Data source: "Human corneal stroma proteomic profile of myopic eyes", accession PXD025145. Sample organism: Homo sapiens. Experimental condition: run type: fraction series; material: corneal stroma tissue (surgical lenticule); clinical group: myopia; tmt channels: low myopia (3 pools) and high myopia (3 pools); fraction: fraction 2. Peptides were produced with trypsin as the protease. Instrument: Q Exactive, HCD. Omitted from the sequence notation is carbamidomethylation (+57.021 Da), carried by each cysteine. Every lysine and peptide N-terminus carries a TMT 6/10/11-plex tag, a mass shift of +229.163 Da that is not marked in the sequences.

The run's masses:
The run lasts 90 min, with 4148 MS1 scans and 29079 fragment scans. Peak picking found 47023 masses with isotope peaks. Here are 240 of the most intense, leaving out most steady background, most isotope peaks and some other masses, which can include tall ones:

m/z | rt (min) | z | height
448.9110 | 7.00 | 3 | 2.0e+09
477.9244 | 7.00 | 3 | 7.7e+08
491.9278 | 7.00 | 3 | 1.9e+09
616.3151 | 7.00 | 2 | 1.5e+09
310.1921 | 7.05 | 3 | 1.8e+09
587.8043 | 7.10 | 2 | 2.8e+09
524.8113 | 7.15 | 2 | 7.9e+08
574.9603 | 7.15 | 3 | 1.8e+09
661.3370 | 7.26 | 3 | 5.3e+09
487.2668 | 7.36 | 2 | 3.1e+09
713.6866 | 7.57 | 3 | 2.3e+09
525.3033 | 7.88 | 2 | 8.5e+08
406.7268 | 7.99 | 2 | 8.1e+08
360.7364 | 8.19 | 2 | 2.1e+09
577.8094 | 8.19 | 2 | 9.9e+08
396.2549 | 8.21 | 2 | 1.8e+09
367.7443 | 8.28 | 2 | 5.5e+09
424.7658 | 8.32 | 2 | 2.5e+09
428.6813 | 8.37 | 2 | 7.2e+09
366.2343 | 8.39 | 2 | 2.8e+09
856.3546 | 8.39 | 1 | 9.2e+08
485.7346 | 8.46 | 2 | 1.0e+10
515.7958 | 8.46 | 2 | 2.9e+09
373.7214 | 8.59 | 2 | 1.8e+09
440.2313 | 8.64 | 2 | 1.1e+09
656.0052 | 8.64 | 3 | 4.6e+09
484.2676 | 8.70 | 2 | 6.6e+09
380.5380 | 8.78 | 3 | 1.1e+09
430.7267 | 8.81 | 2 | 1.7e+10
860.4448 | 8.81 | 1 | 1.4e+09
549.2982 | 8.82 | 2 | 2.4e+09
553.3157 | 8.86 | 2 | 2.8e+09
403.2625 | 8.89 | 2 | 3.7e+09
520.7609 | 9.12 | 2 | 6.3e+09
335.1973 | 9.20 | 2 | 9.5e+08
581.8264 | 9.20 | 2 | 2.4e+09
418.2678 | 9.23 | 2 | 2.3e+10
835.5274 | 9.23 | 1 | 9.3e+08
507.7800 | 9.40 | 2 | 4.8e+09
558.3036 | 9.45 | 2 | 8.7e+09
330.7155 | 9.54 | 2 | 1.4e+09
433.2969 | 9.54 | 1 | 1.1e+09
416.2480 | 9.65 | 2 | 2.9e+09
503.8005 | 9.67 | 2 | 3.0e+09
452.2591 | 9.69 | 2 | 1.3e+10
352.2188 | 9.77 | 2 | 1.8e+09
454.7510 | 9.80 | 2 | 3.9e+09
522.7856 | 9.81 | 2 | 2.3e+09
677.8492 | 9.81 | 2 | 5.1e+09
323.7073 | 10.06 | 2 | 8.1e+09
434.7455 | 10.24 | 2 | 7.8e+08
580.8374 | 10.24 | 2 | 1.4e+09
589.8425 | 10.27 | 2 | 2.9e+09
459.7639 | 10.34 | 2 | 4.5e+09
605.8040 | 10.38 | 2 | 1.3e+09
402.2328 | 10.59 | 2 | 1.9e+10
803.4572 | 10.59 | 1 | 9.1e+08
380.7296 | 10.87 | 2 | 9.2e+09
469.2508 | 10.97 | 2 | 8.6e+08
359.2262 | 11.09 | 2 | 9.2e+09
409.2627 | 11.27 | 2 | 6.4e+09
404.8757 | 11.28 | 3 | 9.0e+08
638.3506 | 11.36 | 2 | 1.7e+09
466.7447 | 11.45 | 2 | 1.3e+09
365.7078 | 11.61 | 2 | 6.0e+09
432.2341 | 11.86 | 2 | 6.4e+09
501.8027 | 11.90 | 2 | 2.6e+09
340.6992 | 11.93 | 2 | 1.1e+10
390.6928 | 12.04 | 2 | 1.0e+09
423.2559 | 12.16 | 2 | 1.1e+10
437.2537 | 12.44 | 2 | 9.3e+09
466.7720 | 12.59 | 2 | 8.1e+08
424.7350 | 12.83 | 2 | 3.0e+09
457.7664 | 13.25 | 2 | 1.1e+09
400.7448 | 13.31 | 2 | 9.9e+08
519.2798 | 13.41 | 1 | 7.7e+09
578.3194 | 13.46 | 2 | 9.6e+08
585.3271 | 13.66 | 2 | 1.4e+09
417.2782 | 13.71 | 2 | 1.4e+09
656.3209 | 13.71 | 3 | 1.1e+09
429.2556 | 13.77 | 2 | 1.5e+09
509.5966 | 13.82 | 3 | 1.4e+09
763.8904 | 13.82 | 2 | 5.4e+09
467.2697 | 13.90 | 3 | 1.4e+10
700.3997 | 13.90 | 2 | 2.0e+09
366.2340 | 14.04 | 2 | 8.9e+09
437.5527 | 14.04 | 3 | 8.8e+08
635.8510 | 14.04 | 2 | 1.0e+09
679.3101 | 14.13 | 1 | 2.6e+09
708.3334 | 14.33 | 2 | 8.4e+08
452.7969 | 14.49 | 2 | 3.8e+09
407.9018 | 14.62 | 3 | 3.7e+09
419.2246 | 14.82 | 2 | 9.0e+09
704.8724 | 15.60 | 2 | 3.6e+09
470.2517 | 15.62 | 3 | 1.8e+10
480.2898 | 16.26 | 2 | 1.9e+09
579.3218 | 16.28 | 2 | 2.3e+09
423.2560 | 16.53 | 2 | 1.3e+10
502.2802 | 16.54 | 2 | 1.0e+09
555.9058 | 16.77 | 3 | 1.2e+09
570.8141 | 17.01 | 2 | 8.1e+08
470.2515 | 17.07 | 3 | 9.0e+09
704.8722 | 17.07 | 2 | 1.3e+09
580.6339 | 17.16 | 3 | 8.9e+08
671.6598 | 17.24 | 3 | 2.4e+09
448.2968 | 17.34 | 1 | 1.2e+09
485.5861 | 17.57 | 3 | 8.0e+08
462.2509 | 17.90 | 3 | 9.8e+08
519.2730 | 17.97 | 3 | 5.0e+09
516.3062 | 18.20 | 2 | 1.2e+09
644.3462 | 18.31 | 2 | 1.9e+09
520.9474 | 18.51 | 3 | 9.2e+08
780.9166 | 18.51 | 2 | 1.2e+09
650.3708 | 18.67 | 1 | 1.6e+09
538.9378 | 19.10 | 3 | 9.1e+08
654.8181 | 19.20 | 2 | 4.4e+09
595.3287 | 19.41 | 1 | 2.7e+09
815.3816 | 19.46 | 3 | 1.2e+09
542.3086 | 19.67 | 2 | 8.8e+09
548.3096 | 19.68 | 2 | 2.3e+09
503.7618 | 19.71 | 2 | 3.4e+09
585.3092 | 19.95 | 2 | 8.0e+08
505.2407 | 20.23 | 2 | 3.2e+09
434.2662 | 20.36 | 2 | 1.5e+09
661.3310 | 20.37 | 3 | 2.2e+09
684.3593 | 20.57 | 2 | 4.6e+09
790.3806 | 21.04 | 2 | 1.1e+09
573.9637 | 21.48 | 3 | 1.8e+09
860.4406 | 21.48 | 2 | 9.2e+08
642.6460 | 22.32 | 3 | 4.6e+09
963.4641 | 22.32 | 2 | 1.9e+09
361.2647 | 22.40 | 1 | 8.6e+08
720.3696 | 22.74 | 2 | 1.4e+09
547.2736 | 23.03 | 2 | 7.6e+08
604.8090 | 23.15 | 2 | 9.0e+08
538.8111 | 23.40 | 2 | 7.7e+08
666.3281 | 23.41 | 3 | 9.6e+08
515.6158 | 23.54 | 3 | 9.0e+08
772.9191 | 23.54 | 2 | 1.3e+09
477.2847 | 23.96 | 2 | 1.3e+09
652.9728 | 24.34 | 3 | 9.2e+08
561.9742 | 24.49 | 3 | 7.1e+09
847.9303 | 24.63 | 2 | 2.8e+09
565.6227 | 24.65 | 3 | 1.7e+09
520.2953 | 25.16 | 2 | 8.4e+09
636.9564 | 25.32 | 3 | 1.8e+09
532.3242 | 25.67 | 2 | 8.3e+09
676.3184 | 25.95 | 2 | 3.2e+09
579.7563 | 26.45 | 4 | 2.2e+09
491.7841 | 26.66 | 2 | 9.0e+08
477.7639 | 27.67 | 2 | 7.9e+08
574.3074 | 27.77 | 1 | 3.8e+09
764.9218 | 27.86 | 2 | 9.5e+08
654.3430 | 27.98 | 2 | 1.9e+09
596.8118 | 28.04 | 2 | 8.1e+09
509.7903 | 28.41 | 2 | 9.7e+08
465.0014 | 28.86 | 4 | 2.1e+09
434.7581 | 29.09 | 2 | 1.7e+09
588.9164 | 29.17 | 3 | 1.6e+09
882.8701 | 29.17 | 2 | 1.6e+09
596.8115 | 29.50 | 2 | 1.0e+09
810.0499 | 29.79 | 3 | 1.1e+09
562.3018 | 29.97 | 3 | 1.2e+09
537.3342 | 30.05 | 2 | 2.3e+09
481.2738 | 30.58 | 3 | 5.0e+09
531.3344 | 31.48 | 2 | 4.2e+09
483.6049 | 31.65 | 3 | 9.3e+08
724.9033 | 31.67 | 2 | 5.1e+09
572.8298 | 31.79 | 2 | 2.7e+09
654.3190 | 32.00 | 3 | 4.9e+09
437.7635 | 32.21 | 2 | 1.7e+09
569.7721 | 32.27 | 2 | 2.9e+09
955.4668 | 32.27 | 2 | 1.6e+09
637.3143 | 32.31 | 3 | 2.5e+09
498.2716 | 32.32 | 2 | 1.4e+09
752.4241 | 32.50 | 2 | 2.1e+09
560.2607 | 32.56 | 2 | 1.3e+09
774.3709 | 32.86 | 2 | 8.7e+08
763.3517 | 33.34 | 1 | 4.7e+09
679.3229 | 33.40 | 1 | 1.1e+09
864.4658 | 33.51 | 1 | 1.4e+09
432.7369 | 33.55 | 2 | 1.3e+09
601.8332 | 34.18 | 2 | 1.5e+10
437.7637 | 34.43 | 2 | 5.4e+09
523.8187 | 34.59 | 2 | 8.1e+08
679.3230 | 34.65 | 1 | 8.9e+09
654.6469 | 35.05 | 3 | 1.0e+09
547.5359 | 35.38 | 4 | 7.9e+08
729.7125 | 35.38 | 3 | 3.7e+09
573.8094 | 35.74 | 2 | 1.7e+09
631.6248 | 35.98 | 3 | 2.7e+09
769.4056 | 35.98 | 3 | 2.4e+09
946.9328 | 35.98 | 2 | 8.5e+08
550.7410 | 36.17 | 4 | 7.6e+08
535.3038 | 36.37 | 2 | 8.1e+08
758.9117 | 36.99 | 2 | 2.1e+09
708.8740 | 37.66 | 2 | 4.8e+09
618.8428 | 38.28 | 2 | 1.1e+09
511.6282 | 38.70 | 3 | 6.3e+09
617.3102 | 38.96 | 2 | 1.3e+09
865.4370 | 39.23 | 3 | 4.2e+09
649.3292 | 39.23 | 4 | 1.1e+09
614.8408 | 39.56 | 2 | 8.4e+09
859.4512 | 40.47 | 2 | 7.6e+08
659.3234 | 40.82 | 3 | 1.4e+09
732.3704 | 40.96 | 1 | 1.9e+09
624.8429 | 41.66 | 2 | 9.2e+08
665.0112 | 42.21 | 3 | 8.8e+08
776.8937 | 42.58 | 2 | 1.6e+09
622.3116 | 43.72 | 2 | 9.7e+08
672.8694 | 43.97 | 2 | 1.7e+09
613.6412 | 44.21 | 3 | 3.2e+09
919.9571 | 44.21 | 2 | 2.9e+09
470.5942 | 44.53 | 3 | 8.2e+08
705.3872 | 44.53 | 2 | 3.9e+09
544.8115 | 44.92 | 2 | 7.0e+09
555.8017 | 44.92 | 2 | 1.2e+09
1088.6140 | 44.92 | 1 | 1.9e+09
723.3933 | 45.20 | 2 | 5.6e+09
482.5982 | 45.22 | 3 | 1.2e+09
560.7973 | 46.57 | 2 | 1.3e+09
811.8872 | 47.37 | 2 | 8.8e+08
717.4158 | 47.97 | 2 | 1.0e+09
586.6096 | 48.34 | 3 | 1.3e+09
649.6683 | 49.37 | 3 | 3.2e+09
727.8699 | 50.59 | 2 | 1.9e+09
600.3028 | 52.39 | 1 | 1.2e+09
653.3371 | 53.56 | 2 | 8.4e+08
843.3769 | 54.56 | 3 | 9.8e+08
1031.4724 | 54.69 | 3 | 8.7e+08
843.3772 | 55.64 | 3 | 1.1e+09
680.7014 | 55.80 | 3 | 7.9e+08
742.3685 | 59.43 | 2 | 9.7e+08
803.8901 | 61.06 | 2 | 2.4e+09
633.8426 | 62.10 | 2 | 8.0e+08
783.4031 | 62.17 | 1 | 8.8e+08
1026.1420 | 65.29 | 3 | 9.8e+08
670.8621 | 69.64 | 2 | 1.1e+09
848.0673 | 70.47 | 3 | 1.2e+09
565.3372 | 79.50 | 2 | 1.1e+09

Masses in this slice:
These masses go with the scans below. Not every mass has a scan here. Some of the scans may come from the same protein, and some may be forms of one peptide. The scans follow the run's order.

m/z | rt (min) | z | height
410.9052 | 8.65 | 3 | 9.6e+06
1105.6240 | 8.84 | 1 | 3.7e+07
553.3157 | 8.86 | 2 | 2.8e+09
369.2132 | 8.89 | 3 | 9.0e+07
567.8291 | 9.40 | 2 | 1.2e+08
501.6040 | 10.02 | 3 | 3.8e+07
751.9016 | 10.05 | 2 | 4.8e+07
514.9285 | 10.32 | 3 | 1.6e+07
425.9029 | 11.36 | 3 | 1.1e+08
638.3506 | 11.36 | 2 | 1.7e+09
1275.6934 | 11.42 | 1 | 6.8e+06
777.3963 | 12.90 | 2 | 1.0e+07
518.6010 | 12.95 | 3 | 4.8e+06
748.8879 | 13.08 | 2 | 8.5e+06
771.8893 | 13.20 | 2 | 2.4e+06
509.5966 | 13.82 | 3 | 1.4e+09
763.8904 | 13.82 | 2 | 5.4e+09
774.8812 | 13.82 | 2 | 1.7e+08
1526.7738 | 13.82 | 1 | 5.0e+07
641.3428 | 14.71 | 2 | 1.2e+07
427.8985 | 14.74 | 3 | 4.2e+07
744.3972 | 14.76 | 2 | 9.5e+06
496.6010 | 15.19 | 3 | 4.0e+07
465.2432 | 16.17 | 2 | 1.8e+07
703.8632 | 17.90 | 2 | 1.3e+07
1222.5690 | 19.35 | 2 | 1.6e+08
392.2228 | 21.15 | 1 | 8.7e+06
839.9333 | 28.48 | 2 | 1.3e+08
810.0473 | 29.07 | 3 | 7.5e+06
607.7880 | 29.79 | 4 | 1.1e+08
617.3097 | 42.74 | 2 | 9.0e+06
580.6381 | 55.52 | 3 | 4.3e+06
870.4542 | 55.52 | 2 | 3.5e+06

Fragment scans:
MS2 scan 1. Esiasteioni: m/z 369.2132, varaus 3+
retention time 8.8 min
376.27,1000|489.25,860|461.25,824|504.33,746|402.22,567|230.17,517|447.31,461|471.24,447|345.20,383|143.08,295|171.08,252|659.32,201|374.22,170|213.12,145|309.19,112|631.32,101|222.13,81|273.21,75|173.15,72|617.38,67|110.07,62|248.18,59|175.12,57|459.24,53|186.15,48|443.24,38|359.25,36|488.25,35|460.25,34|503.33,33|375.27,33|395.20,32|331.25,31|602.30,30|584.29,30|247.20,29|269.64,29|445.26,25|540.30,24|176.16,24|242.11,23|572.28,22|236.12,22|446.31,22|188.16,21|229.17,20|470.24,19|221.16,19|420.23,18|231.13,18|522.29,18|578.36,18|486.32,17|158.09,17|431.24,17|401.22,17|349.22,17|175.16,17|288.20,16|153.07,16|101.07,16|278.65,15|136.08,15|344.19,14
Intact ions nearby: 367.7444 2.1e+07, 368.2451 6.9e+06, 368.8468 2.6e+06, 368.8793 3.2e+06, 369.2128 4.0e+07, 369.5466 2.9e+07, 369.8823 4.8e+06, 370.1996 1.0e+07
Best candidate: DGSP[Oxidation]GAK
Est. probability: 90%
From: Collagen alpha-1(I) chain (COL1A1, P02452)
Peak identities:
m/z 376.27: y1 +K
m/z 447.31: y2 +A
m/z 504.33: y3 +G
m/z 617.38: y4 +P[Oxidation]
m/z 309.19: y4(2+)
m/z 345.20: b1 +D
m/z 402.22: b2 +G
m/z 489.25: b3 +S
m/z 602.30: b4 +P[Oxidation]
m/z 659.32: b5 +G
m/z 359.25: y1-NH3
m/z 486.32: y3-H2O
m/z 344.19: y5-NH3(2+)
m/z 471.24: b3-H2O
m/z 584.29: b4-H2O
m/z 374.22: a2
m/z 461.25: a3
m/z 631.32: a5
m/z 143.08: internal P[Oxidation]G-CO
m/z 171.08: internal P[Oxidation]G
m/z 242.11: internal P[Oxidation]GA
m/z 230.17: whole tag

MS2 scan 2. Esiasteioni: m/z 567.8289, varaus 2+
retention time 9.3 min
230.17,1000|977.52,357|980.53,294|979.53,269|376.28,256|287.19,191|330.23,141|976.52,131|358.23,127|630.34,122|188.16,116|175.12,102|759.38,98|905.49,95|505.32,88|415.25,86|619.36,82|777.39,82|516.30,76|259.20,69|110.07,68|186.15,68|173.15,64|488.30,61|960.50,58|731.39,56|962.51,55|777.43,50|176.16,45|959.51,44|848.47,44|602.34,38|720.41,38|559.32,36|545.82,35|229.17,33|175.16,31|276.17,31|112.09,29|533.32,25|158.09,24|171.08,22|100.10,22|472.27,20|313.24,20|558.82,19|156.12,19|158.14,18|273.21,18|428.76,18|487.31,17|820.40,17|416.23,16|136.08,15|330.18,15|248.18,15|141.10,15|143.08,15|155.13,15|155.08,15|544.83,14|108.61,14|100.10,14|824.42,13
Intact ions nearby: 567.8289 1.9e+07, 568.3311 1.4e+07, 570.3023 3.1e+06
Best candidate: GAGTNEK
Est. probability: 99%
From: Annexin A5 (ANXA5, P08758)
Peak identities:
m/z 376.28: y1 +K
m/z 505.32: y2 +E
m/z 619.36: y3 +N
m/z 720.41: y4 +T
m/z 777.43: y5 +G
m/z 848.47: y6 +A
m/z 287.19: b1 +G
m/z 358.23: b2 +A
m/z 415.25: b3 +G
m/z 516.30: b4 +T
m/z 630.34: b5 +N
m/z 759.38: b6 +E
m/z 487.31: y2-H2O
m/z 259.20: a1
m/z 330.23: a2
m/z 488.30: a4
m/z 602.34: a5
m/z 731.39: a6
m/z 558.82: precursor-H2O(2+)
m/z 559.32: precursor-NH3(2+)
m/z 230.17: whole tag

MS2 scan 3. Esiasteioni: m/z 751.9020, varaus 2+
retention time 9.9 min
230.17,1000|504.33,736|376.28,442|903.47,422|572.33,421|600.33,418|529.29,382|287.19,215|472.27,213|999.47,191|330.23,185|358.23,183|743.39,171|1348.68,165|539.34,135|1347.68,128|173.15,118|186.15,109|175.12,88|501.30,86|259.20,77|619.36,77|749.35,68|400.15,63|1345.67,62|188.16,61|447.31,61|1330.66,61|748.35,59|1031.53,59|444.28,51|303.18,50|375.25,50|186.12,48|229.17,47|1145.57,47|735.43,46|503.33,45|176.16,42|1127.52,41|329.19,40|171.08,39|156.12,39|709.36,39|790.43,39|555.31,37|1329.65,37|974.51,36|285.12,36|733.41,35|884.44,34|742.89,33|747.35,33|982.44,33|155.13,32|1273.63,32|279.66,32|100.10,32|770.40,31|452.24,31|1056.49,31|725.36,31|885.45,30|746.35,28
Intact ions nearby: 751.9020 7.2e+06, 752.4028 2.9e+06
Best candidate: GANGAP[Oxidation]GNDGAK
Est. probability: 90%
From: Collagen alpha-1(I) chain (COL1A1, P02452)
Peak identities:
m/z 376.28: y1 +K
m/z 447.31: y2 +A
m/z 504.33: y3 +G
m/z 619.36: y4 +D
m/z 733.41: y5 +N
m/z 790.43: y6 +G
m/z 903.47: y7 +P[Oxidation]
m/z 452.24: y7(2+)
m/z 974.51: y8 +A
m/z 1031.53: y9 +G
m/z 1145.57: y10 +N
m/z 287.19: b1 +G
m/z 358.23: b2 +A
m/z 472.27: b3 +N
m/z 529.29: b4 +G
m/z 600.33: b5 +A
m/z 770.40: b7 +P[Oxidation]G
m/z 884.44: b8 +N
m/z 999.47: b9 +D
m/z 1056.49: b10 +G
m/z 1127.52: b11 +A
m/z 885.45: y7-H2O
m/z 982.44: b9-NH3
m/z 259.20: a1
m/z 330.23: a2
m/z 444.28: a3
m/z 501.30: a4
m/z 572.33: a5
m/z 742.89: precursor-H2O(2+)
m/z 743.39: precursor-NH3(2+)
m/z 171.08: internal P[Oxidation]G
m/z 285.12: internal P[Oxidation]GN
m/z 400.15: internal P[Oxidation]GND
m/z 230.17: whole tag

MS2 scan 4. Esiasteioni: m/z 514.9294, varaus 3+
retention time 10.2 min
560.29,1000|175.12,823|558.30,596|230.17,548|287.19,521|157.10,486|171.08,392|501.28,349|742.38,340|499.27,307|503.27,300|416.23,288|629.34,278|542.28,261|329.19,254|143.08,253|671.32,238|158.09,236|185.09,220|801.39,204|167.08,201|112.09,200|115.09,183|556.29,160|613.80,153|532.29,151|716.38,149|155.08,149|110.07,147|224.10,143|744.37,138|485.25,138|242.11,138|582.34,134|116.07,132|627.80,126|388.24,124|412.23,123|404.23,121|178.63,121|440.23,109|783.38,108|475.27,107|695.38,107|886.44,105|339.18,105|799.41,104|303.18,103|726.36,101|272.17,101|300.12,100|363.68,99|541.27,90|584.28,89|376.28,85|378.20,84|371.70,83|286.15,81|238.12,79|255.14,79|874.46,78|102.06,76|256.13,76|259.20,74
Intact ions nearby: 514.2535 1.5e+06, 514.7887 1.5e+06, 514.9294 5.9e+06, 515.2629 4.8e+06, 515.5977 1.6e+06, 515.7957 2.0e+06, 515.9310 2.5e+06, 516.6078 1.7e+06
Best candidate: GESGPSGP[Oxidation]AGPTGAR
Est. probability: 90%
From: Collagen alpha-1(I) chain (COL1A1, P02452)
Peak identities:
m/z 175.12: y1 +R
m/z 303.18: y3 +GA
m/z 404.23: y4 +T
m/z 501.28: y5 +P
m/z 558.30: y6 +G
m/z 629.34: y7 +A
m/z 742.38: y8 +P[Oxidation]
m/z 371.70: y8(2+)
m/z 799.41: y9 +G
m/z 886.44: y10 +S
m/z 287.19: b1 +G
m/z 416.23: b2 +E
m/z 503.27: b3 +S
m/z 560.29: b4 +G
m/z 744.37: b6 +PS
m/z 801.39: b7 +G
m/z 158.09: y1-NH3
m/z 286.15: y3-NH3
m/z 541.27: y6-NH3
m/z 485.25: b3-H2O
m/z 542.28: b4-H2O
m/z 726.36: b6-H2O
m/z 783.38: b7-H2O
m/z 259.20: a1
m/z 388.24: a2
m/z 475.27: a3
m/z 532.29: a4
m/z 716.38: a6
m/z 143.08: internal GP[Oxidation]-CO
m/z 155.08: internal GP
m/z 157.10: internal PS-CO
m/z 167.08: internal PS-H2O
m/z 171.08: internal GP[Oxidation]
m/z 185.09: internal PS
m/z 224.10: internal SGP-H2O
m/z 238.12: internal GPT-H2O
m/z 242.11: internal SGP
m/z 256.13: internal GPT
m/z 102.06: imm. E
m/z 112.09: imm. R-NH3
m/z 230.17: whole tag

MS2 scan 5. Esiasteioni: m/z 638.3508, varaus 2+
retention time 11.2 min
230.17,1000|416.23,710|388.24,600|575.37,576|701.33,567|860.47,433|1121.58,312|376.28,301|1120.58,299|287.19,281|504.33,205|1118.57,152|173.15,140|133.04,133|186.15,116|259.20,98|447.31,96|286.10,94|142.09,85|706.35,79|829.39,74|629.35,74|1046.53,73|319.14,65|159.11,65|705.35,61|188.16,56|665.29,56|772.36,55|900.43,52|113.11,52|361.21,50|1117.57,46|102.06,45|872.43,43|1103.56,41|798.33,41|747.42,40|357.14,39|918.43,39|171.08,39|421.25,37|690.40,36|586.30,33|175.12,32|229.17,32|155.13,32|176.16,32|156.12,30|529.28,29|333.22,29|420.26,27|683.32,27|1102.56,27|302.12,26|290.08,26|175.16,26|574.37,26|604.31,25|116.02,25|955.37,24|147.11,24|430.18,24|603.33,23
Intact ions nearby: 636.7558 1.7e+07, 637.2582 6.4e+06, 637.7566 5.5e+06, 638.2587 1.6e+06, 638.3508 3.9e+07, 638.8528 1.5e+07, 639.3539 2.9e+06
Best candidate: GEP[Oxidation]GDAGAK
Est. probability: 90%
From: Collagen alpha-1(I) chain (COL1A1, P02452)
Peak identities:
m/z 376.28: y1 +K
m/z 447.31: y2 +A
m/z 504.33: y3 +G
m/z 575.37: y4 +A
m/z 690.40: y5 +D
m/z 747.42: y6 +G
m/z 860.47: y7 +P[Oxidation]
m/z 287.19: b1 +G
m/z 416.23: b2 +E
m/z 529.28: b3 +P[Oxidation]
m/z 586.30: b4 +G
m/z 701.33: b5 +D
m/z 772.36: b6 +A
m/z 829.39: b7 +G
m/z 900.43: b8 +A
m/z 683.32: b5-H2O
m/z 259.20: a1
m/z 388.24: a2
m/z 872.43: a8
m/z 629.35: precursor-H2O(2+)
m/z 171.08: internal P[Oxidation]G
m/z 286.10: internal P[Oxidation]GD
m/z 357.14: internal P[Oxidation]GDA
m/z 102.06: imm. E
m/z 230.17: whole tag

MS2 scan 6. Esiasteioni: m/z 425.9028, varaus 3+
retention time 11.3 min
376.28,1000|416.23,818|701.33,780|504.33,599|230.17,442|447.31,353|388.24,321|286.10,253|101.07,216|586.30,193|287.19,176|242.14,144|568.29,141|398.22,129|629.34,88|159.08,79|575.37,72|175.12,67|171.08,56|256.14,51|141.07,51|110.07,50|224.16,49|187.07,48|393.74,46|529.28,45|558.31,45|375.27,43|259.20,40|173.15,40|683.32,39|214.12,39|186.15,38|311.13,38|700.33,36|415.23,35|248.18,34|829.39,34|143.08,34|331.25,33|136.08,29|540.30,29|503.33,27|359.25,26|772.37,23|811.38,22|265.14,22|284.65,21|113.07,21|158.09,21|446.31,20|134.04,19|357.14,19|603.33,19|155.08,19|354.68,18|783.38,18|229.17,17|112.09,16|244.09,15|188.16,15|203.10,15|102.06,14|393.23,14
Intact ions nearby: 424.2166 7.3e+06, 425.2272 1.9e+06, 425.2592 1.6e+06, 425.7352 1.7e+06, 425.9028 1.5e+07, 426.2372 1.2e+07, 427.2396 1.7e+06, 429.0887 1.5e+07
The same neutral mass as scan 5, at another charge and at about the same time. The peaks in common include scan 5's b4, b5, b6, b7, y1, y2, y3 and y4.
Best candidate: GEP[Oxidation]GDAGAK
Est. probability: 90%
From: Collagen alpha-1(I) chain (COL1A1, P02452)
Peak identities:
m/z 376.28: y1 +K
m/z 447.31: y2 +A
m/z 224.16: y2(2+)
m/z 504.33: y3 +G
m/z 575.37: y4 +A
m/z 287.19: b1 +G
m/z 416.23: b2 +E
m/z 529.28: b3 +P[Oxidation]
m/z 586.30: b4 +G
m/z 701.33: b5 +D
m/z 772.37: b6 +A
m/z 829.39: b7 +G
m/z 359.25: y1-NH3
m/z 398.22: b2-H2O
m/z 568.29: b4-H2O
m/z 683.32: b5-H2O
m/z 811.38: b7-H2O
m/z 259.20: a1
m/z 388.24: a2
m/z 558.31: a4
m/z 143.08: internal P[Oxidation]G-CO
m/z 159.08: internal DA-CO
m/z 171.08: internal P[Oxidation]G
m/z 187.07: internal DA
m/z 244.09: internal GDA
m/z 286.10: internal P[Oxidation]GD
m/z 357.14: internal P[Oxidation]GDA
m/z 102.06: imm. E
m/z 230.17: whole tag

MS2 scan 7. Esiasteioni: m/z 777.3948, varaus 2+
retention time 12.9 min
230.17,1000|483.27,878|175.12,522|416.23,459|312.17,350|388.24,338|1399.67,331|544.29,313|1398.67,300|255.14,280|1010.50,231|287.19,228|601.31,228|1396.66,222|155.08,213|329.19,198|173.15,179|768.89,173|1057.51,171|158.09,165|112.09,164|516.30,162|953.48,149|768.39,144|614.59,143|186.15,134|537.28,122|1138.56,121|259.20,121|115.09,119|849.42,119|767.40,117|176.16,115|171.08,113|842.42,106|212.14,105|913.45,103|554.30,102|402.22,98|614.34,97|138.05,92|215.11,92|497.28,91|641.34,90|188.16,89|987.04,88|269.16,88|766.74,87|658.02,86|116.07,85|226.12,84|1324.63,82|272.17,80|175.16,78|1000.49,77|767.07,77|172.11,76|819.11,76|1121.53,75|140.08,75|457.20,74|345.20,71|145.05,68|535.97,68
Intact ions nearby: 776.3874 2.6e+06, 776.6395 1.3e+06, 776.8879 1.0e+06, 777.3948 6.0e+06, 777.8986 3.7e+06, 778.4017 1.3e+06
Best candidate: GEQGPSGASGPAGPR
Est. probability: 99%
From: Collagen alpha-1(I) chain (COL1A1, P02452)
Peak identities:
m/z 175.12: y1 +R
m/z 272.17: y2 +P
m/z 329.19: y3 +G
m/z 497.28: y5 +PA
m/z 554.30: y6 +G
m/z 641.34: y7 +S
m/z 953.48: y11
m/z 1010.50: y12 +G
m/z 1138.56: y13 +Q
m/z 287.19: b1 +G
m/z 416.23: b2 +E
m/z 544.29: b3 +Q
m/z 601.31: b4 +G
m/z 842.42: b7 +PSG
m/z 913.45: b8 +A
m/z 1000.49: b9 +S
m/z 1057.51: b10 +G
m/z 158.09: y1-NH3
m/z 255.14: y2-NH3
m/z 312.17: y3-NH3
m/z 537.28: y6-NH3
m/z 1121.53: y13-NH3
m/z 259.20: a1
m/z 388.24: a2
m/z 516.30: a3
m/z 768.39: precursor-H2O(2+)
m/z 768.89: precursor-NH3(2+)
m/z 155.08: internal GP
m/z 226.12: internal GPA
m/z 457.20: internal PSGASG
m/z 112.09: imm. R-NH3
m/z 230.17: whole tag

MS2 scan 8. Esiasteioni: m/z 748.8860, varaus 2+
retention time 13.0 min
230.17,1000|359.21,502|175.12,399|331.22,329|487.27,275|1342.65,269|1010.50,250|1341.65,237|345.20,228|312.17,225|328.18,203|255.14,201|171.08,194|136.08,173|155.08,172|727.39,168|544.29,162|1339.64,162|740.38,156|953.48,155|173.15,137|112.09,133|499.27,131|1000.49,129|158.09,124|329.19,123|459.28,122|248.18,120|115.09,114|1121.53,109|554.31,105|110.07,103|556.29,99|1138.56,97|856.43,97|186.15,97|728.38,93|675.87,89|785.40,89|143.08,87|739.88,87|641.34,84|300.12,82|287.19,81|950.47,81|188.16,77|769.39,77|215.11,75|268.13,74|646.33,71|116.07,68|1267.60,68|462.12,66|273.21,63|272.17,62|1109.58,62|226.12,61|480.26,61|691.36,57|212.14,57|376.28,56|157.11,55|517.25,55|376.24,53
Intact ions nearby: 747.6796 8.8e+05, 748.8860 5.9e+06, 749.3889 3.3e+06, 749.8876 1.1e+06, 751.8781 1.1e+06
Compared with scan 7, this peptide measures about 57.02 Da lighter. Shared peaks include scan 7's y1, y2, y3, y6, y11, y12 and y13. Moved by the same mass: scan 7's b2 to 359.21 (b1 here), b3 to 487.27 (b2 here), b4 to 544.29 (b3 here), b7 to 785.40 (b6 here), b8 to 856.43 (b7 here).
Best candidate: EQGPSGASGPAGPR
Est. probability: 99%
From: Collagen alpha-1(I) chain (COL1A1, P02452)
Peak identities:
m/z 175.12: y1 +R
m/z 272.17: y2 +P
m/z 329.19: y3 +G
m/z 554.31: y6 +GPA
m/z 769.39: y9 +GAS
m/z 953.48: y11 +PS
m/z 1010.50: y12 +G
m/z 1138.56: y13 +Q
m/z 359.21: b1 +E
m/z 487.27: b2 +Q
m/z 544.29: b3 +G
m/z 728.38: b5 +PS
m/z 785.40: b6 +G
m/z 856.43: b7 +A
m/z 1000.49: b9 +SG
m/z 157.11: y1-H2O
m/z 158.09: y1-NH3
m/z 255.14: y2-NH3
m/z 312.17: y3-NH3
m/z 480.26: y5-NH3
m/z 1121.53: y13-NH3
m/z 331.22: a1
m/z 459.28: a2
m/z 739.88: precursor-H2O(2+)
m/z 740.38: precursor-NH3(2+)
m/z 155.08: internal GP
m/z 226.12: internal GPA
m/z 112.09: imm. R-NH3
m/z 230.17: whole tag

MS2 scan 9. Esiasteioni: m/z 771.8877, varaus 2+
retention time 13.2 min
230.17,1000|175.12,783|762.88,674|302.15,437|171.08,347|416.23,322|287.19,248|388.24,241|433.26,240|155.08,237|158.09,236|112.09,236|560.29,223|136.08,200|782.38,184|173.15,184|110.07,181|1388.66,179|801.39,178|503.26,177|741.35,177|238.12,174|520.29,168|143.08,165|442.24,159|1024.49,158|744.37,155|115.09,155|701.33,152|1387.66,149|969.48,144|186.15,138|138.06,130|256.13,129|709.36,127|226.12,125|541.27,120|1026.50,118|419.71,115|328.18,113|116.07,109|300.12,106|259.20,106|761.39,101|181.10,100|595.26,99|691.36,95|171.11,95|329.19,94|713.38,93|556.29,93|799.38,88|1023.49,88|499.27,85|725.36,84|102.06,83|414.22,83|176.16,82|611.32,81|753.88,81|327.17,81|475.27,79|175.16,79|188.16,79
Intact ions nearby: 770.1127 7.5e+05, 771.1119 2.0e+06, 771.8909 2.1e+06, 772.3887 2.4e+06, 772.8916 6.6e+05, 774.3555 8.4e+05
Same neutral mass as scan 4, at another charge, but 3 min later. A modification may sit on another residue here, which would move the fragments between the two sites. Recurring here: that scan's b1, b2, b3, b4, b6, b7 and y1.
Best candidate: GESGPSGPAGP[Oxidation]TGAR
Est. probability: 65%
From: Collagen alpha-1(I) chain (COL1A1, P02452), if the peptide is right
Peak identities:
m/z 175.12: y1 +R
m/z 287.19: b1 +G
m/z 416.23: b2 +E
m/z 503.26: b3 +S
m/z 560.29: b4 +G
m/z 744.37: b6 +PS
m/z 801.39: b7 +G
m/z 969.48: b9 +PA
m/z 1026.50: b10 +G
m/z 158.09: y1-NH3
m/z 499.27: y5-H2O
m/z 725.36: y8-NH3
m/z 782.38: y9-NH3
m/z 1023.49: y12-NH3
m/z 259.20: a1
m/z 388.24: a2
m/z 475.27: a3
m/z 762.88: precursor-H2O(2+)
m/z 226.12: internal GPA
m/z 102.06: imm. E
m/z 112.09: imm. R-NH3
m/z 230.17: whole tag

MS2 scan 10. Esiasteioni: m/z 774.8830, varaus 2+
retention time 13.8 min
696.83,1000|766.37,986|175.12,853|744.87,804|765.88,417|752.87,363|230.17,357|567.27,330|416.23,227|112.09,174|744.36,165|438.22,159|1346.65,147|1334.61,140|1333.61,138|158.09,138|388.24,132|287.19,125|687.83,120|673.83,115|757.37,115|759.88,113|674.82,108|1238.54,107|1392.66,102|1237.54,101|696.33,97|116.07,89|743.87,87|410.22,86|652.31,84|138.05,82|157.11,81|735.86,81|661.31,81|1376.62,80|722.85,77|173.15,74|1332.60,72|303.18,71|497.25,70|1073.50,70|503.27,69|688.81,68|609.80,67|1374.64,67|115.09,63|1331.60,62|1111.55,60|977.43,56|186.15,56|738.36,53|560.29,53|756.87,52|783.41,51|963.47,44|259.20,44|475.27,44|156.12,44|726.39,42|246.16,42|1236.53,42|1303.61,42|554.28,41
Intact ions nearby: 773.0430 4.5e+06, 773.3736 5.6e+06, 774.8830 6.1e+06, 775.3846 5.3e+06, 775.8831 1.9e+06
Best candidate: no confident match

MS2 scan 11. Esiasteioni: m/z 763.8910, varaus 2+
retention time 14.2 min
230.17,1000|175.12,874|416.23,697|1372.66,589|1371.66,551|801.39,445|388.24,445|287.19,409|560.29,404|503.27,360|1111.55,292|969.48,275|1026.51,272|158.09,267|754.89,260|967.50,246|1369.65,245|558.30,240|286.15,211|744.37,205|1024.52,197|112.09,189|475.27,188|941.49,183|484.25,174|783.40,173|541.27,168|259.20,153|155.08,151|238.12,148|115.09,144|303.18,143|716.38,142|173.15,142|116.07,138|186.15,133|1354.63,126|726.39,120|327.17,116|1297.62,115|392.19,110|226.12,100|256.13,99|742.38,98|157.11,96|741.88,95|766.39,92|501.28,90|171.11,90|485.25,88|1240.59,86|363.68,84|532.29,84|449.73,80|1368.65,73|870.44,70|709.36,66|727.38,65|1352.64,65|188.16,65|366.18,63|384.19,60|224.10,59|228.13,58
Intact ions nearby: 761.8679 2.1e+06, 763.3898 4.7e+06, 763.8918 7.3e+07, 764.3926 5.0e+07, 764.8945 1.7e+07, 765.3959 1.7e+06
Against scan 4, the neutral mass is about 16.00 Da lighter. Shared peaks include scan 4's b3, b4, b6, b7, y1, y3, y5 and y6. Moved by the same mass: that scan's y8 to 726.39, y10 to 870.44.
Best candidate: GESGPSGPAGPTGAR
Est. probability: 99%
From: Collagen alpha-1(I) chain (COL1A1, P02452)
Peak identities:
m/z 175.12: y1 +R
m/z 303.18: y3 +GA
m/z 501.28: y5 +PT
m/z 558.30: y6 +G
m/z 726.39: y8 +PA
m/z 870.44: y10 +SG
m/z 967.50: y11 +P
m/z 484.25: y11(2+)
m/z 1024.52: y12 +G
m/z 1111.55: y13 +S
m/z 1240.59: y14 +E
m/z 287.19: b1 +G
m/z 416.23: b2 +E
m/z 503.27: b3 +S
m/z 560.29: b4 +G
m/z 744.37: b6 +PS
m/z 801.39: b7 +G
m/z 969.48: b9 +PA
m/z 1026.51: b10 +G
m/z 157.11: y1-H2O
m/z 158.09: y1-NH3
m/z 286.15: y3-NH3
m/z 541.27: y6-NH3
m/z 709.36: y8-NH3
m/z 766.39: y9-NH3
m/z 259.20: a1
m/z 388.24: a2
m/z 475.27: a3
m/z 532.29: a4
m/z 716.38: a6
m/z 941.49: a9
m/z 754.89: precursor-H2O(2+)
m/z 155.08: internal GP
m/z 226.12: internal GPA
m/z 238.12: internal GPT-H2O
m/z 256.13: internal GPT
m/z 327.17: internal AGPT
m/z 112.09: imm. R-NH3
m/z 230.17: whole tag

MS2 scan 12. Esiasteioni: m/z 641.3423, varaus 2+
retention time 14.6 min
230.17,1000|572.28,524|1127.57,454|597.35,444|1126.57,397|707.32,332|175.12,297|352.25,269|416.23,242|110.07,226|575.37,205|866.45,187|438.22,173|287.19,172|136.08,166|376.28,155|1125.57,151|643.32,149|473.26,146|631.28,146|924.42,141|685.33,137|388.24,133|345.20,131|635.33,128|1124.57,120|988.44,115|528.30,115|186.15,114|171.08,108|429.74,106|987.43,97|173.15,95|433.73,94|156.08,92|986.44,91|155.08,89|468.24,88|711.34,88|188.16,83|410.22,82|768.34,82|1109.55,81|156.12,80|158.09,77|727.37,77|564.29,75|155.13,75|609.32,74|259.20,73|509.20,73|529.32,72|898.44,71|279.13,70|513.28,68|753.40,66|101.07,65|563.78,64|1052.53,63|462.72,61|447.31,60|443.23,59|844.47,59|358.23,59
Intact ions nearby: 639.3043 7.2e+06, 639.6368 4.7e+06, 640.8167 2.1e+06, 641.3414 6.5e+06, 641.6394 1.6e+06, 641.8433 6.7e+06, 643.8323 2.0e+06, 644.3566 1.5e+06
Relative to scan 5, the neutral mass is about 5.98 Da heavier. Recurring here: that scan's b1, b2, y1, y2 and y4. Moved by the same mass: scan 5's b5 to 707.32, y7 to 866.45.
Best candidate: GEPGDAGAK with a sodium ion in place of a proton (+21.982 Da); the site is not settled
Est. probability: 90%
From: Collagen alpha-1(I) chain (COL1A1, P02452)
Peak identities:
m/z 376.28: y1 +K
m/z 447.31: y2 +A
m/z 575.37: y4 +AG
m/z 866.45: y7 +PGD[Cation:Na]
m/z 433.73: y7(2+)
m/z 287.19: b1 +G
m/z 416.23: b2 +E
m/z 513.28: b3 +P
m/z 707.32: b5 +GD[Cation:Na]
m/z 259.20: a1
m/z 388.24: a2
m/z 230.17: whole tag

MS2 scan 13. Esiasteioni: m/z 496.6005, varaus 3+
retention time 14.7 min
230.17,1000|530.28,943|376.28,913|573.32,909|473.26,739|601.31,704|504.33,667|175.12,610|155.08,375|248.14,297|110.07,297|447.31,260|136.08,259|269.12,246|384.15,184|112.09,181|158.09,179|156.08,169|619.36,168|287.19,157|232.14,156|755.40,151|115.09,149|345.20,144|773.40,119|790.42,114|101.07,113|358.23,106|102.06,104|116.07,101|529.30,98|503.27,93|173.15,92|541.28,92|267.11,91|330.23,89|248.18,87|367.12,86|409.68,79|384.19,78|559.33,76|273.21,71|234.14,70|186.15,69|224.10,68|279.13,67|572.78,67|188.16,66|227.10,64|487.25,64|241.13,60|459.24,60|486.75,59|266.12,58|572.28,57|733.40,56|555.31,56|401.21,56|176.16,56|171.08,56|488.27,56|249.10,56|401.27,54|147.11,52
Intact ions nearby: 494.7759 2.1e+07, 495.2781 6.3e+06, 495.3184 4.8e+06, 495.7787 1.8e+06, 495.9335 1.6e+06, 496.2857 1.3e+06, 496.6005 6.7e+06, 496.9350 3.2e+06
Compared with scan 3, the neutral mass is about 15.01 Da lighter. Recurring here: that scan's b1, b2, y1, y2, y3, y4, y5 and y6.
Best candidate: GAN[Deamidated]GAPGNDGAK
Est. probability: 99%
From: Collagen alpha-1(I) chain (COL1A1, P02452)
Peak identities:
m/z 376.28: y1 +K
m/z 447.31: y2 +A
m/z 504.33: y3 +G
m/z 619.36: y4 +D
m/z 733.40: y5 +N
m/z 790.42: y6 +G
m/z 287.19: b1 +G
m/z 358.23: b2 +A
m/z 473.26: b3 +N[Deamidated]
m/z 530.28: b4 +G
m/z 601.31: b5 +A
m/z 773.40: y6-NH3
m/z 330.23: a2
m/z 573.32: a5
m/z 155.08: internal PG
m/z 269.12: internal PGN
m/z 384.15: internal PGND
m/z 230.17: whole tag

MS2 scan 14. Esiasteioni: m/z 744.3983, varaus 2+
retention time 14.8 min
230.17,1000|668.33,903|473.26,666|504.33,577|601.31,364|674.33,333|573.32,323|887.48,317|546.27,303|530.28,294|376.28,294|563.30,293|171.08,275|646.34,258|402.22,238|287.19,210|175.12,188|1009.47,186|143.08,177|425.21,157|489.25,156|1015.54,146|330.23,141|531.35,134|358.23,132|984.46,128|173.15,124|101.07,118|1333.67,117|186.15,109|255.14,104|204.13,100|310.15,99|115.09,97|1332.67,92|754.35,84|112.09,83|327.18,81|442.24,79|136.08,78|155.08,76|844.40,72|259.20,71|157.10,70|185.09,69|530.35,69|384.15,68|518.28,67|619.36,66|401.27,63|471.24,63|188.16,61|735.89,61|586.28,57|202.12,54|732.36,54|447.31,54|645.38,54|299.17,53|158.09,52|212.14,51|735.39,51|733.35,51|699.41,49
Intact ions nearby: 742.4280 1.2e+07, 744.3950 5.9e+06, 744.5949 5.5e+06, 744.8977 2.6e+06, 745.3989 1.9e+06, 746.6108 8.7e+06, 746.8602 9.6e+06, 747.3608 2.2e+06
The same neutral mass as scan 13, in a different charge state and at about the same time. Recurring here: scan 13's b2, b3, b4, b5, y1, y2, y3 and y4.
Best candidate: GAN[Deamidated]GAPGNDGAK
Est. probability: 99%
From: Collagen alpha-1(I) chain (COL1A1, P02452)
Peak identities:
m/z 376.28: y1 +K
m/z 447.31: y2 +A
m/z 504.33: y3 +G
m/z 619.36: y4 +D
m/z 887.48: y7 +PGN
m/z 1015.54: y9 +GA
m/z 287.19: b1 +G
m/z 358.23: b2 +A
m/z 473.26: b3 +N[Deamidated]
m/z 530.28: b4 +G
m/z 601.31: b5 +A
m/z 984.46: b9
m/z 471.24: y8-NH3(2+)
m/z 259.20: a1
m/z 330.23: a2
m/z 573.32: a5
m/z 735.39: precursor-H2O(2+)
m/z 735.89: precursor-NH3(2+)
m/z 384.15: internal PGND
m/z 230.17: whole tag

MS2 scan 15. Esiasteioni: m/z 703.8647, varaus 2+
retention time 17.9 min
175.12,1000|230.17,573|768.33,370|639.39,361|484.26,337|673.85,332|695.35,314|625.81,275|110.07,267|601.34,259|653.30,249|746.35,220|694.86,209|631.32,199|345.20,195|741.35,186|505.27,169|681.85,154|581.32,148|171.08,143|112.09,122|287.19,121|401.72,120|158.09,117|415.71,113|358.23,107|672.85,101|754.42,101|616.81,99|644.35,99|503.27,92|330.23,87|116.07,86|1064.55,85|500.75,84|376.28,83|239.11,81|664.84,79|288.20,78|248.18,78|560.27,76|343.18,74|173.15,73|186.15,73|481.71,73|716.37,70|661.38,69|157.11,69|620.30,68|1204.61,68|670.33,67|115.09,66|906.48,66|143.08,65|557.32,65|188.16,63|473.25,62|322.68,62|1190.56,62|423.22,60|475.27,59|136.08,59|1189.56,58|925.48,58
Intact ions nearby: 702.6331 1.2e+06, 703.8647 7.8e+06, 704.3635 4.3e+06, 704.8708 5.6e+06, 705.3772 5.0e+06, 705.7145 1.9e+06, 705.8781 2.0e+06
Best candidate: GAGTDDHTLIR with a sodium ion in place of a proton (+21.982 Da); the site is not settled
Est. probability: 90%
From: Annexin A5 (ANXA5, P08758)
Peak identities:
m/z 175.12: y1 +R
m/z 288.20: y2 +I
m/z 639.39: y5 +HTL
m/z 754.42: y6 +D
m/z 287.19: b1 +G
m/z 358.23: b2 +A
m/z 653.30: b5 +GTD[Cation:Na]
m/z 768.33: b6 +D
m/z 560.27: b9(2+) +HTL
m/z 616.81: b10(2+) +I
m/z 157.11: y1-H2O
m/z 158.09: y1-NH3
m/z 330.23: a2
m/z 694.86: precursor-H2O(2+)
m/z 695.35: precursor-NH3(2+)
m/z 110.07: imm. H
m/z 112.09: imm. R-NH3
m/z 230.17: whole tag

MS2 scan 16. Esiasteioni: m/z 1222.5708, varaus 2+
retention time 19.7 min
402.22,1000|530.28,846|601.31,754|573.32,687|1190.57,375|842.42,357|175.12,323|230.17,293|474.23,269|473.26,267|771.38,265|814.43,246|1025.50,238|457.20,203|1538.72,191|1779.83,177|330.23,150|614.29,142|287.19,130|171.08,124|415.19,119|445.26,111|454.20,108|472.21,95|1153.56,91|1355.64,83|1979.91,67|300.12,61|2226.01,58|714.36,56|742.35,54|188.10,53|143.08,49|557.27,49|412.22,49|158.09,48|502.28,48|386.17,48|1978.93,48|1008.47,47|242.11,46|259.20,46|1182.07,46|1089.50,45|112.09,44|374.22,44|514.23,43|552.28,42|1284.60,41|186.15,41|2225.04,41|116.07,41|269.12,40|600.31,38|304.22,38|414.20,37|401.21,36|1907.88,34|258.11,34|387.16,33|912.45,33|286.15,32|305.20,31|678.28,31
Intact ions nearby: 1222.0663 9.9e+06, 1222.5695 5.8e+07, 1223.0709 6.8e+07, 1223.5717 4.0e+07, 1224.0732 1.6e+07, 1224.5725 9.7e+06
Best candidate: GDAGAP[Oxidation]GAP[Oxidation]GSQGAP[Oxidation]GLQGM[Oxidation]P[Oxidation]GER
Est. probability: 75%
From: Collagen alpha-1(I) chain (COL1A1, P02452), if the peptide is right
Peak identities:
m/z 175.12: y1 +R
m/z 474.23: y4 +P[Oxidation]GE
m/z 678.28: y6 +GM[Oxidation]
m/z 1089.50: y10
m/z 287.19: b1 +G
m/z 402.22: b2 +D
m/z 473.26: b3 +A
m/z 530.28: b4 +G
m/z 601.31: b5 +A
m/z 714.36: b6 +P[Oxidation]
m/z 771.38: b7 +G
m/z 842.42: b8 +A
m/z 1284.60: b13
m/z 1355.64: b14 +A
m/z 158.09: y1-NH3
m/z 286.15: y2-H2O
m/z 457.20: y4-NH3
m/z 557.27: y5-CH4SO
m/z 614.29: y6-CH4SO
m/z 742.35: y7-CH4SO
m/z 1025.50: y10-CH4SO
m/z 1153.56: y12-CH4SO
m/z 1538.72: y16-CH4SO
m/z 1779.83: y19-CH4SO
m/z 1907.88: y21-CH4SO
m/z 1978.93: y22-CH4SO
m/z 259.20: a1
m/z 374.22: a2
m/z 445.26: a3
m/z 502.28: a4
m/z 573.32: a5
m/z 814.43: a8
m/z 1190.57: precursor-CH4SO(2+)
m/z 143.08: internal P[Oxidation]G-CO
m/z 171.08: internal P[Oxidation]G
m/z 242.11: internal GAP[Oxidation]
m/z 258.11: internal P[Oxidation]GS
m/z 300.12: internal P[Oxidation]GE
m/z 386.17: internal P[Oxidation]GSQ
m/z 412.22: internal P[Oxidation]GLQ
m/z 514.23: internal P[Oxidation]GSQGA
m/z 112.09: imm. R-NH3
m/z 230.17: whole tag

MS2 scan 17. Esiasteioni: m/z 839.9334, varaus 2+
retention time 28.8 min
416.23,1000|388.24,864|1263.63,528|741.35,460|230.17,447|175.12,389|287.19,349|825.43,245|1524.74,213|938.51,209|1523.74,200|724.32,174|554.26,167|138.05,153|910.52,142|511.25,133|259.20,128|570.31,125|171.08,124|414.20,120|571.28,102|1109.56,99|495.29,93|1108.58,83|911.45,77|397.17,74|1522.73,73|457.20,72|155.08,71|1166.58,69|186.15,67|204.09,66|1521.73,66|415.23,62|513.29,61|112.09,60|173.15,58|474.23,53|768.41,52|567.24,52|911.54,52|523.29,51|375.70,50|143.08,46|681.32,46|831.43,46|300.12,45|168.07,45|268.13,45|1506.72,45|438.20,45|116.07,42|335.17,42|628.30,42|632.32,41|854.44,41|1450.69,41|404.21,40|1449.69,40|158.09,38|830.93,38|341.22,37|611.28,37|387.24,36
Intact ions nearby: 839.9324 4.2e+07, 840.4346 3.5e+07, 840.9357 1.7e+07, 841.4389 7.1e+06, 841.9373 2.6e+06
Best candidate: GEPGPTGLP[Oxidation]GPP[Oxidation]GER
Est. probability: 75%
From: Collagen alpha-1(I) chain (COL1A1, P02452), if the peptide is right
Peak identities:
m/z 175.12: y1 +R
m/z 474.23: y4 +P[Oxidation]GE
m/z 571.28: y5 +P
m/z 628.30: y6 +G
m/z 741.35: y7 +P[Oxidation]
m/z 854.44: y8 +L
m/z 1109.56: y11 +PTG
m/z 1166.58: y12 +G
m/z 1263.63: y13 +P
m/z 632.32: y13(2+)
m/z 287.19: b1 +G
m/z 416.23: b2 +E
m/z 513.29: b3 +P
m/z 570.31: b4 +G
m/z 768.41: b6 +PT
m/z 825.43: b7 +G
m/z 938.51: b8 +L
m/z 1108.58: b10 +P[Oxidation]G
m/z 158.09: y1-NH3
m/z 457.20: y4-NH3
m/z 554.26: y5-NH3
m/z 611.28: y6-NH3
m/z 724.32: y7-NH3
m/z 259.20: a1
m/z 388.24: a2
m/z 910.52: a8
m/z 830.93: precursor-H2O(2+)
m/z 143.08: internal P[Oxidation]G-CO
m/z 155.08: internal PG
m/z 171.08: internal P[Oxidation]G
m/z 268.13: internal P[Oxidation]GP
m/z 300.12: internal P[Oxidation]GE
m/z 397.17: internal PP[Oxidation]GE
m/z 438.20: internal P[Oxidation]GPP[Oxidation]G
m/z 523.29: internal PGPTGL
m/z 567.24: internal P[Oxidation]GPP[Oxidation]GE
m/z 112.09: imm. R-NH3
m/z 230.17: whole tag
m/z 831.43: precursor-H2O(2+) 13C

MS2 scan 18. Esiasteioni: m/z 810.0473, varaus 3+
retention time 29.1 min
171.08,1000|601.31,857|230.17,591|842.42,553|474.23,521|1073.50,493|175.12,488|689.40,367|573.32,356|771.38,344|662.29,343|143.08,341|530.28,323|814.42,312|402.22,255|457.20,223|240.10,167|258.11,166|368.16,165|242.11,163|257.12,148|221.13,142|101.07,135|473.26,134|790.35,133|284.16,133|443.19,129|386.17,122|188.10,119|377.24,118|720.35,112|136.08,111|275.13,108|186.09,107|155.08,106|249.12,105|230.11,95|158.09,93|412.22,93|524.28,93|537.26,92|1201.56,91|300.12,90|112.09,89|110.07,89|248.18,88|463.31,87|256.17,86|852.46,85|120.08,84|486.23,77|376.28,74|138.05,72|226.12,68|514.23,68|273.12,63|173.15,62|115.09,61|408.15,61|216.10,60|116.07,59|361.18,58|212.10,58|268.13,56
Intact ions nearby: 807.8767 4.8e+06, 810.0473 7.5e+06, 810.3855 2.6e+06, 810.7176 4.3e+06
Best candidate: GDAGAP[Oxidation]GAP[Oxidation]GSQGAP[Oxidation]GLQGMP[Oxidation]GER
Est. probability: 75%
From: Collagen alpha-1(I) chain (COL1A1, P02452), if the peptide is right
Peak identities:
m/z 175.12: y1 +R
m/z 361.18: y3 +GE
m/z 474.23: y4 +P[Oxidation]
m/z 662.29: y6 +GM
m/z 790.35: y7 +Q
m/z 1073.50: y10 +P[Oxidation]GL
m/z 537.26: y10(2+)
m/z 1201.56: y12 +GA
m/z 402.22: b2 +GD
m/z 473.26: b3 +A
m/z 530.28: b4 +G
m/z 601.31: b5 +A
m/z 771.38: b7 +P[Oxidation]G
m/z 842.42: b8 +A
m/z 158.09: y1-NH3
m/z 457.20: y4-NH3
m/z 573.32: a5
m/z 814.42: a8
m/z 143.08: internal P[Oxidation]G-CO
m/z 171.08: internal P[Oxidation]G
m/z 186.09: internal QG
m/z 188.10: internal SQ-CO
m/z 216.10: internal SQ
m/z 240.10: internal P[Oxidation]GS-H2O
m/z 242.11: internal GAP[Oxidation]
m/z 257.12: internal QGA
m/z 258.11: internal P[Oxidation]GS
m/z 273.12: internal GSQ
m/z 284.16: internal P[Oxidation]GL
m/z 300.12: internal P[Oxidation]GE
m/z 386.17: internal P[Oxidation]GSQ
m/z 412.22: internal P[Oxidation]GLQ
m/z 443.19: internal P[Oxidation]GSQG
m/z 514.23: internal P[Oxidation]GSQGA
m/z 101.07: imm. Q
m/z 112.09: imm. R-NH3
m/z 230.17: whole tag

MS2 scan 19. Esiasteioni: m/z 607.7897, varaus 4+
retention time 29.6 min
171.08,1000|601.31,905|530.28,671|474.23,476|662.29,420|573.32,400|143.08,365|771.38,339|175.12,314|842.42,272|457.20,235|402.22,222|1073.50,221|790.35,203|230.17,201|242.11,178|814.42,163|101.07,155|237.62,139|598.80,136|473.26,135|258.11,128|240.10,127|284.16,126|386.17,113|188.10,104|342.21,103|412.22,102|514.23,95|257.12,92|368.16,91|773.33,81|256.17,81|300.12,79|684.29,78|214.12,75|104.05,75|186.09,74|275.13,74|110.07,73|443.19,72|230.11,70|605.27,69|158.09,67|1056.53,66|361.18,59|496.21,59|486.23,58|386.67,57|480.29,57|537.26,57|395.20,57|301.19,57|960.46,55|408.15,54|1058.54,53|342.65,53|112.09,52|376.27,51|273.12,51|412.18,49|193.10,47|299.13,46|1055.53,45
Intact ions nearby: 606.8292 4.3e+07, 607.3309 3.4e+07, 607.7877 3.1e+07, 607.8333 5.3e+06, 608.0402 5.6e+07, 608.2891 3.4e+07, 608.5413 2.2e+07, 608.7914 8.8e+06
Best candidate: GDAGAP[Oxidation]GAP[Oxidation]GSQGAP[Oxidation]GLQGMP[Oxidation]GER
Est. probability: 75%
From: Collagen alpha-1(I) chain (COL1A1, P02452), if the peptide is right
Peak identities:
m/z 175.12: y1 +R
m/z 361.18: y3 +GE
m/z 474.23: y4 +P[Oxidation]
m/z 237.62: y4(2+)
m/z 605.27: y5 +M
m/z 662.29: y6 +G
m/z 790.35: y7 +Q
m/z 960.46: y9 +GL
m/z 1073.50: y10 +P[Oxidation]
m/z 537.26: y10(2+)
m/z 402.22: b2 +GD
m/z 473.26: b3 +A
m/z 530.28: b4 +G
m/z 601.31: b5 +A
m/z 771.38: b7 +P[Oxidation]G
m/z 842.42: b8 +A
m/z 158.09: y1-NH3
m/z 457.20: y4-NH3
m/z 773.33: y7-NH3
m/z 386.67: y7-H2O(2+)
m/z 573.32: a5
m/z 814.42: a8
m/z 143.08: internal P[Oxidation]G-CO
m/z 171.08: internal P[Oxidation]G
m/z 186.09: internal QG
m/z 240.10: internal P[Oxidation]GS-H2O
m/z 242.11: internal GAP[Oxidation]
m/z 257.12: internal QGA
m/z 258.11: internal P[Oxidation]GS
m/z 273.12: internal GSQ
m/z 284.16: internal P[Oxidation]GL
m/z 299.13: internal GAP[Oxidation]G
m/z 300.12: internal P[Oxidation]GE
m/z 386.17: internal P[Oxidation]GSQ
m/z 412.18: internal P[Oxidation]GAP[Oxidation]G
m/z 412.22: internal P[Oxidation]GLQ
m/z 443.19: internal P[Oxidation]GSQG
m/z 514.23: internal P[Oxidation]GSQGA
m/z 101.07: imm. Q
m/z 104.05: imm. M
m/z 112.09: imm. R-NH3
m/z 230.17: whole tag

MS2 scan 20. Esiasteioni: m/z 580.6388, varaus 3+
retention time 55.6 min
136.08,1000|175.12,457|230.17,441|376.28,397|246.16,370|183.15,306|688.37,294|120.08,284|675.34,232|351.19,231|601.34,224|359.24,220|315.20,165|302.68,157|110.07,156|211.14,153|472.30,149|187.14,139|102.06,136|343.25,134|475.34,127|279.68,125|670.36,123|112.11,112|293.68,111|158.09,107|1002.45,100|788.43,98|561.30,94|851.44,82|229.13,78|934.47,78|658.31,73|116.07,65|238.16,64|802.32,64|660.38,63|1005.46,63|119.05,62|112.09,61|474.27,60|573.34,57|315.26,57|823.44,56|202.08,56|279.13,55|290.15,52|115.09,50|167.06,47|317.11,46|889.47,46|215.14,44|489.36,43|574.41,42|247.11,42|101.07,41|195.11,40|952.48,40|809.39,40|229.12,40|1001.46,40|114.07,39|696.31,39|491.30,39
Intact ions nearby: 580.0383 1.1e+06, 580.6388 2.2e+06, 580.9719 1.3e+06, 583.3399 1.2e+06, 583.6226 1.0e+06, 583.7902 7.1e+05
Best candidate: LEESYTLNSDLAR
Est. probability: 99%
From: Leukocyte elastase inhibitor (SERPINB1, P30740)
Peak identities:
m/z 175.12: y1 +R
m/z 246.16: y2 +A
m/z 359.24: y3 +L
m/z 474.27: y4 +D
m/z 561.30: y5 +S
m/z 675.34: y6 +N
m/z 788.43: y7 +L
m/z 889.47: y8 +T
m/z 343.25: b1 +L
m/z 472.30: b2 +E
m/z 601.34: b3 +E
m/z 688.37: b4 +S
m/z 851.44: b5 +Y
m/z 952.48: b6 +T
m/z 158.09: y1-NH3
m/z 229.13: y2-NH3
m/z 658.31: y6-NH3
m/z 670.36: b4-H2O
m/z 934.47: b6-H2O
m/z 315.26: a1
m/z 573.34: a3
m/z 660.38: a4
m/z 823.44: a5
m/z 187.14: internal TL-CO
m/z 202.08: internal NS
m/z 215.14: internal TL
m/z 229.12: internal DL
m/z 317.11: internal NSD
m/z 102.06: imm. E
m/z 112.09: imm. R-NH3
m/z 136.08: imm. Y
m/z 230.17: whole tag

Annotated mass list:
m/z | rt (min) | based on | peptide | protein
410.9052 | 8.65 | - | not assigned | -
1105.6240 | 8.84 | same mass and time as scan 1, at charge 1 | DGSP[Oxidation]GAK | COL1A1
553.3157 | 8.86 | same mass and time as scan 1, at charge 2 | DGSP[Oxidation]GAK | COL1A1
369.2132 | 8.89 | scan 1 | DGSP[Oxidation]GAK | COL1A1
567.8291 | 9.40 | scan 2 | GAGTNEK | ANXA5
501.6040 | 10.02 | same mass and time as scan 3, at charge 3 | GANGAP[Oxidation]GNDGAK | COL1A1
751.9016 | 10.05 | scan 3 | GANGAP[Oxidation]GNDGAK | COL1A1
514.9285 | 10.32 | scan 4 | GESGPSGP[Oxidation]AGPTGAR | COL1A1
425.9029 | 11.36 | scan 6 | GEP[Oxidation]GDAGAK | COL1A1
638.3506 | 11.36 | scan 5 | GEP[Oxidation]GDAGAK | COL1A1
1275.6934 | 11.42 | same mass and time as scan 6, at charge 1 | GEP[Oxidation]GDAGAK | COL1A1
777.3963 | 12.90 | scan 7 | GEQGPSGASGPAGPR | COL1A1
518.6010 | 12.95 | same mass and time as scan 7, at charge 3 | GEQGPSGASGPAGPR | COL1A1
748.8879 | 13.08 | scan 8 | EQGPSGASGPAGPR | COL1A1
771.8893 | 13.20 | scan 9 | GESGPSGPAGP[Oxidation]TGAR (uncertain) | COL1A1, if the peptide is right
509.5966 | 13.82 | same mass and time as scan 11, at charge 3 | GESGPSGPAGPTGAR | COL1A1
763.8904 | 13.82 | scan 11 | GESGPSGPAGPTGAR | COL1A1
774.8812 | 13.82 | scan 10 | not assigned | -
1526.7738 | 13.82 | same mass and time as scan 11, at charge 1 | GESGPSGPAGPTGAR | COL1A1
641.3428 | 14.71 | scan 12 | GEPGDAGAK with a sodium ion in place of a proton (+21.982 Da) (unlocalised) | COL1A1
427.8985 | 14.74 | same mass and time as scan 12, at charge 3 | GEPGDAGAK with a sodium ion in place of a proton (+21.982 Da) (unlocalised) | COL1A1
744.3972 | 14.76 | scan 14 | GAN[Deamidated]GAPGNDGAK | COL1A1
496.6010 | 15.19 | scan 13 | GAN[Deamidated]GAPGNDGAK | COL1A1
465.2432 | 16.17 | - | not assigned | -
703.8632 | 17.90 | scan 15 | GAGTDDHTLIR + a sodium ion in place of a proton (+21.982 Da) (site open) | ANXA5
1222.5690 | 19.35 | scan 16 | GDAGAP[Oxidation]GAP[Oxidation]GSQGAP[Oxidation]GLQGM[Oxidation]P[Oxidation]GER (uncertain) | COL1A1, if the peptide is right
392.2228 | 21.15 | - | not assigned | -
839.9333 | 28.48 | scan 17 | GEPGPTGLP[Oxidation]GPP[Oxidation]GER (uncertain) | COL1A1, if the peptide is right
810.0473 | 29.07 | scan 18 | GDAGAP[Oxidation]GAP[Oxidation]GSQGAP[Oxidation]GLQGMP[Oxidation]GER (uncertain) | COL1A1, if the peptide is right
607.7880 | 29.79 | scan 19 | GDAGAP[Oxidation]GAP[Oxidation]GSQGAP[Oxidation]GLQGMP[Oxidation]GER (uncertain) | COL1A1, if the peptide is right
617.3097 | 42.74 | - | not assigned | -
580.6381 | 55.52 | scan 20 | LEESYTLNSDLAR | SERPINB1
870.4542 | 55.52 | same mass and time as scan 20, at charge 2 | LEESYTLNSDLAR | SERPINB1

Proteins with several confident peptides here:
- Scans 1, 3, 4, 5, 6, 7, 8, 11, 12, 13 and 14: 6 peptides of Collagen alpha-1(I) chain (COL1A1, P02452). These scans cover residues 698-709, 782-796, 827-835, 1027-1033 and 1127-1141 of its 1464 residues. Scans 9, 16, 17, 18 and 19 may belong here too.
- Scans 2 and 15: 2 peptides of Annexin A5 (ANXA5, P08758). These scans cover residues 102-108 and 261-271 of its 320 residues.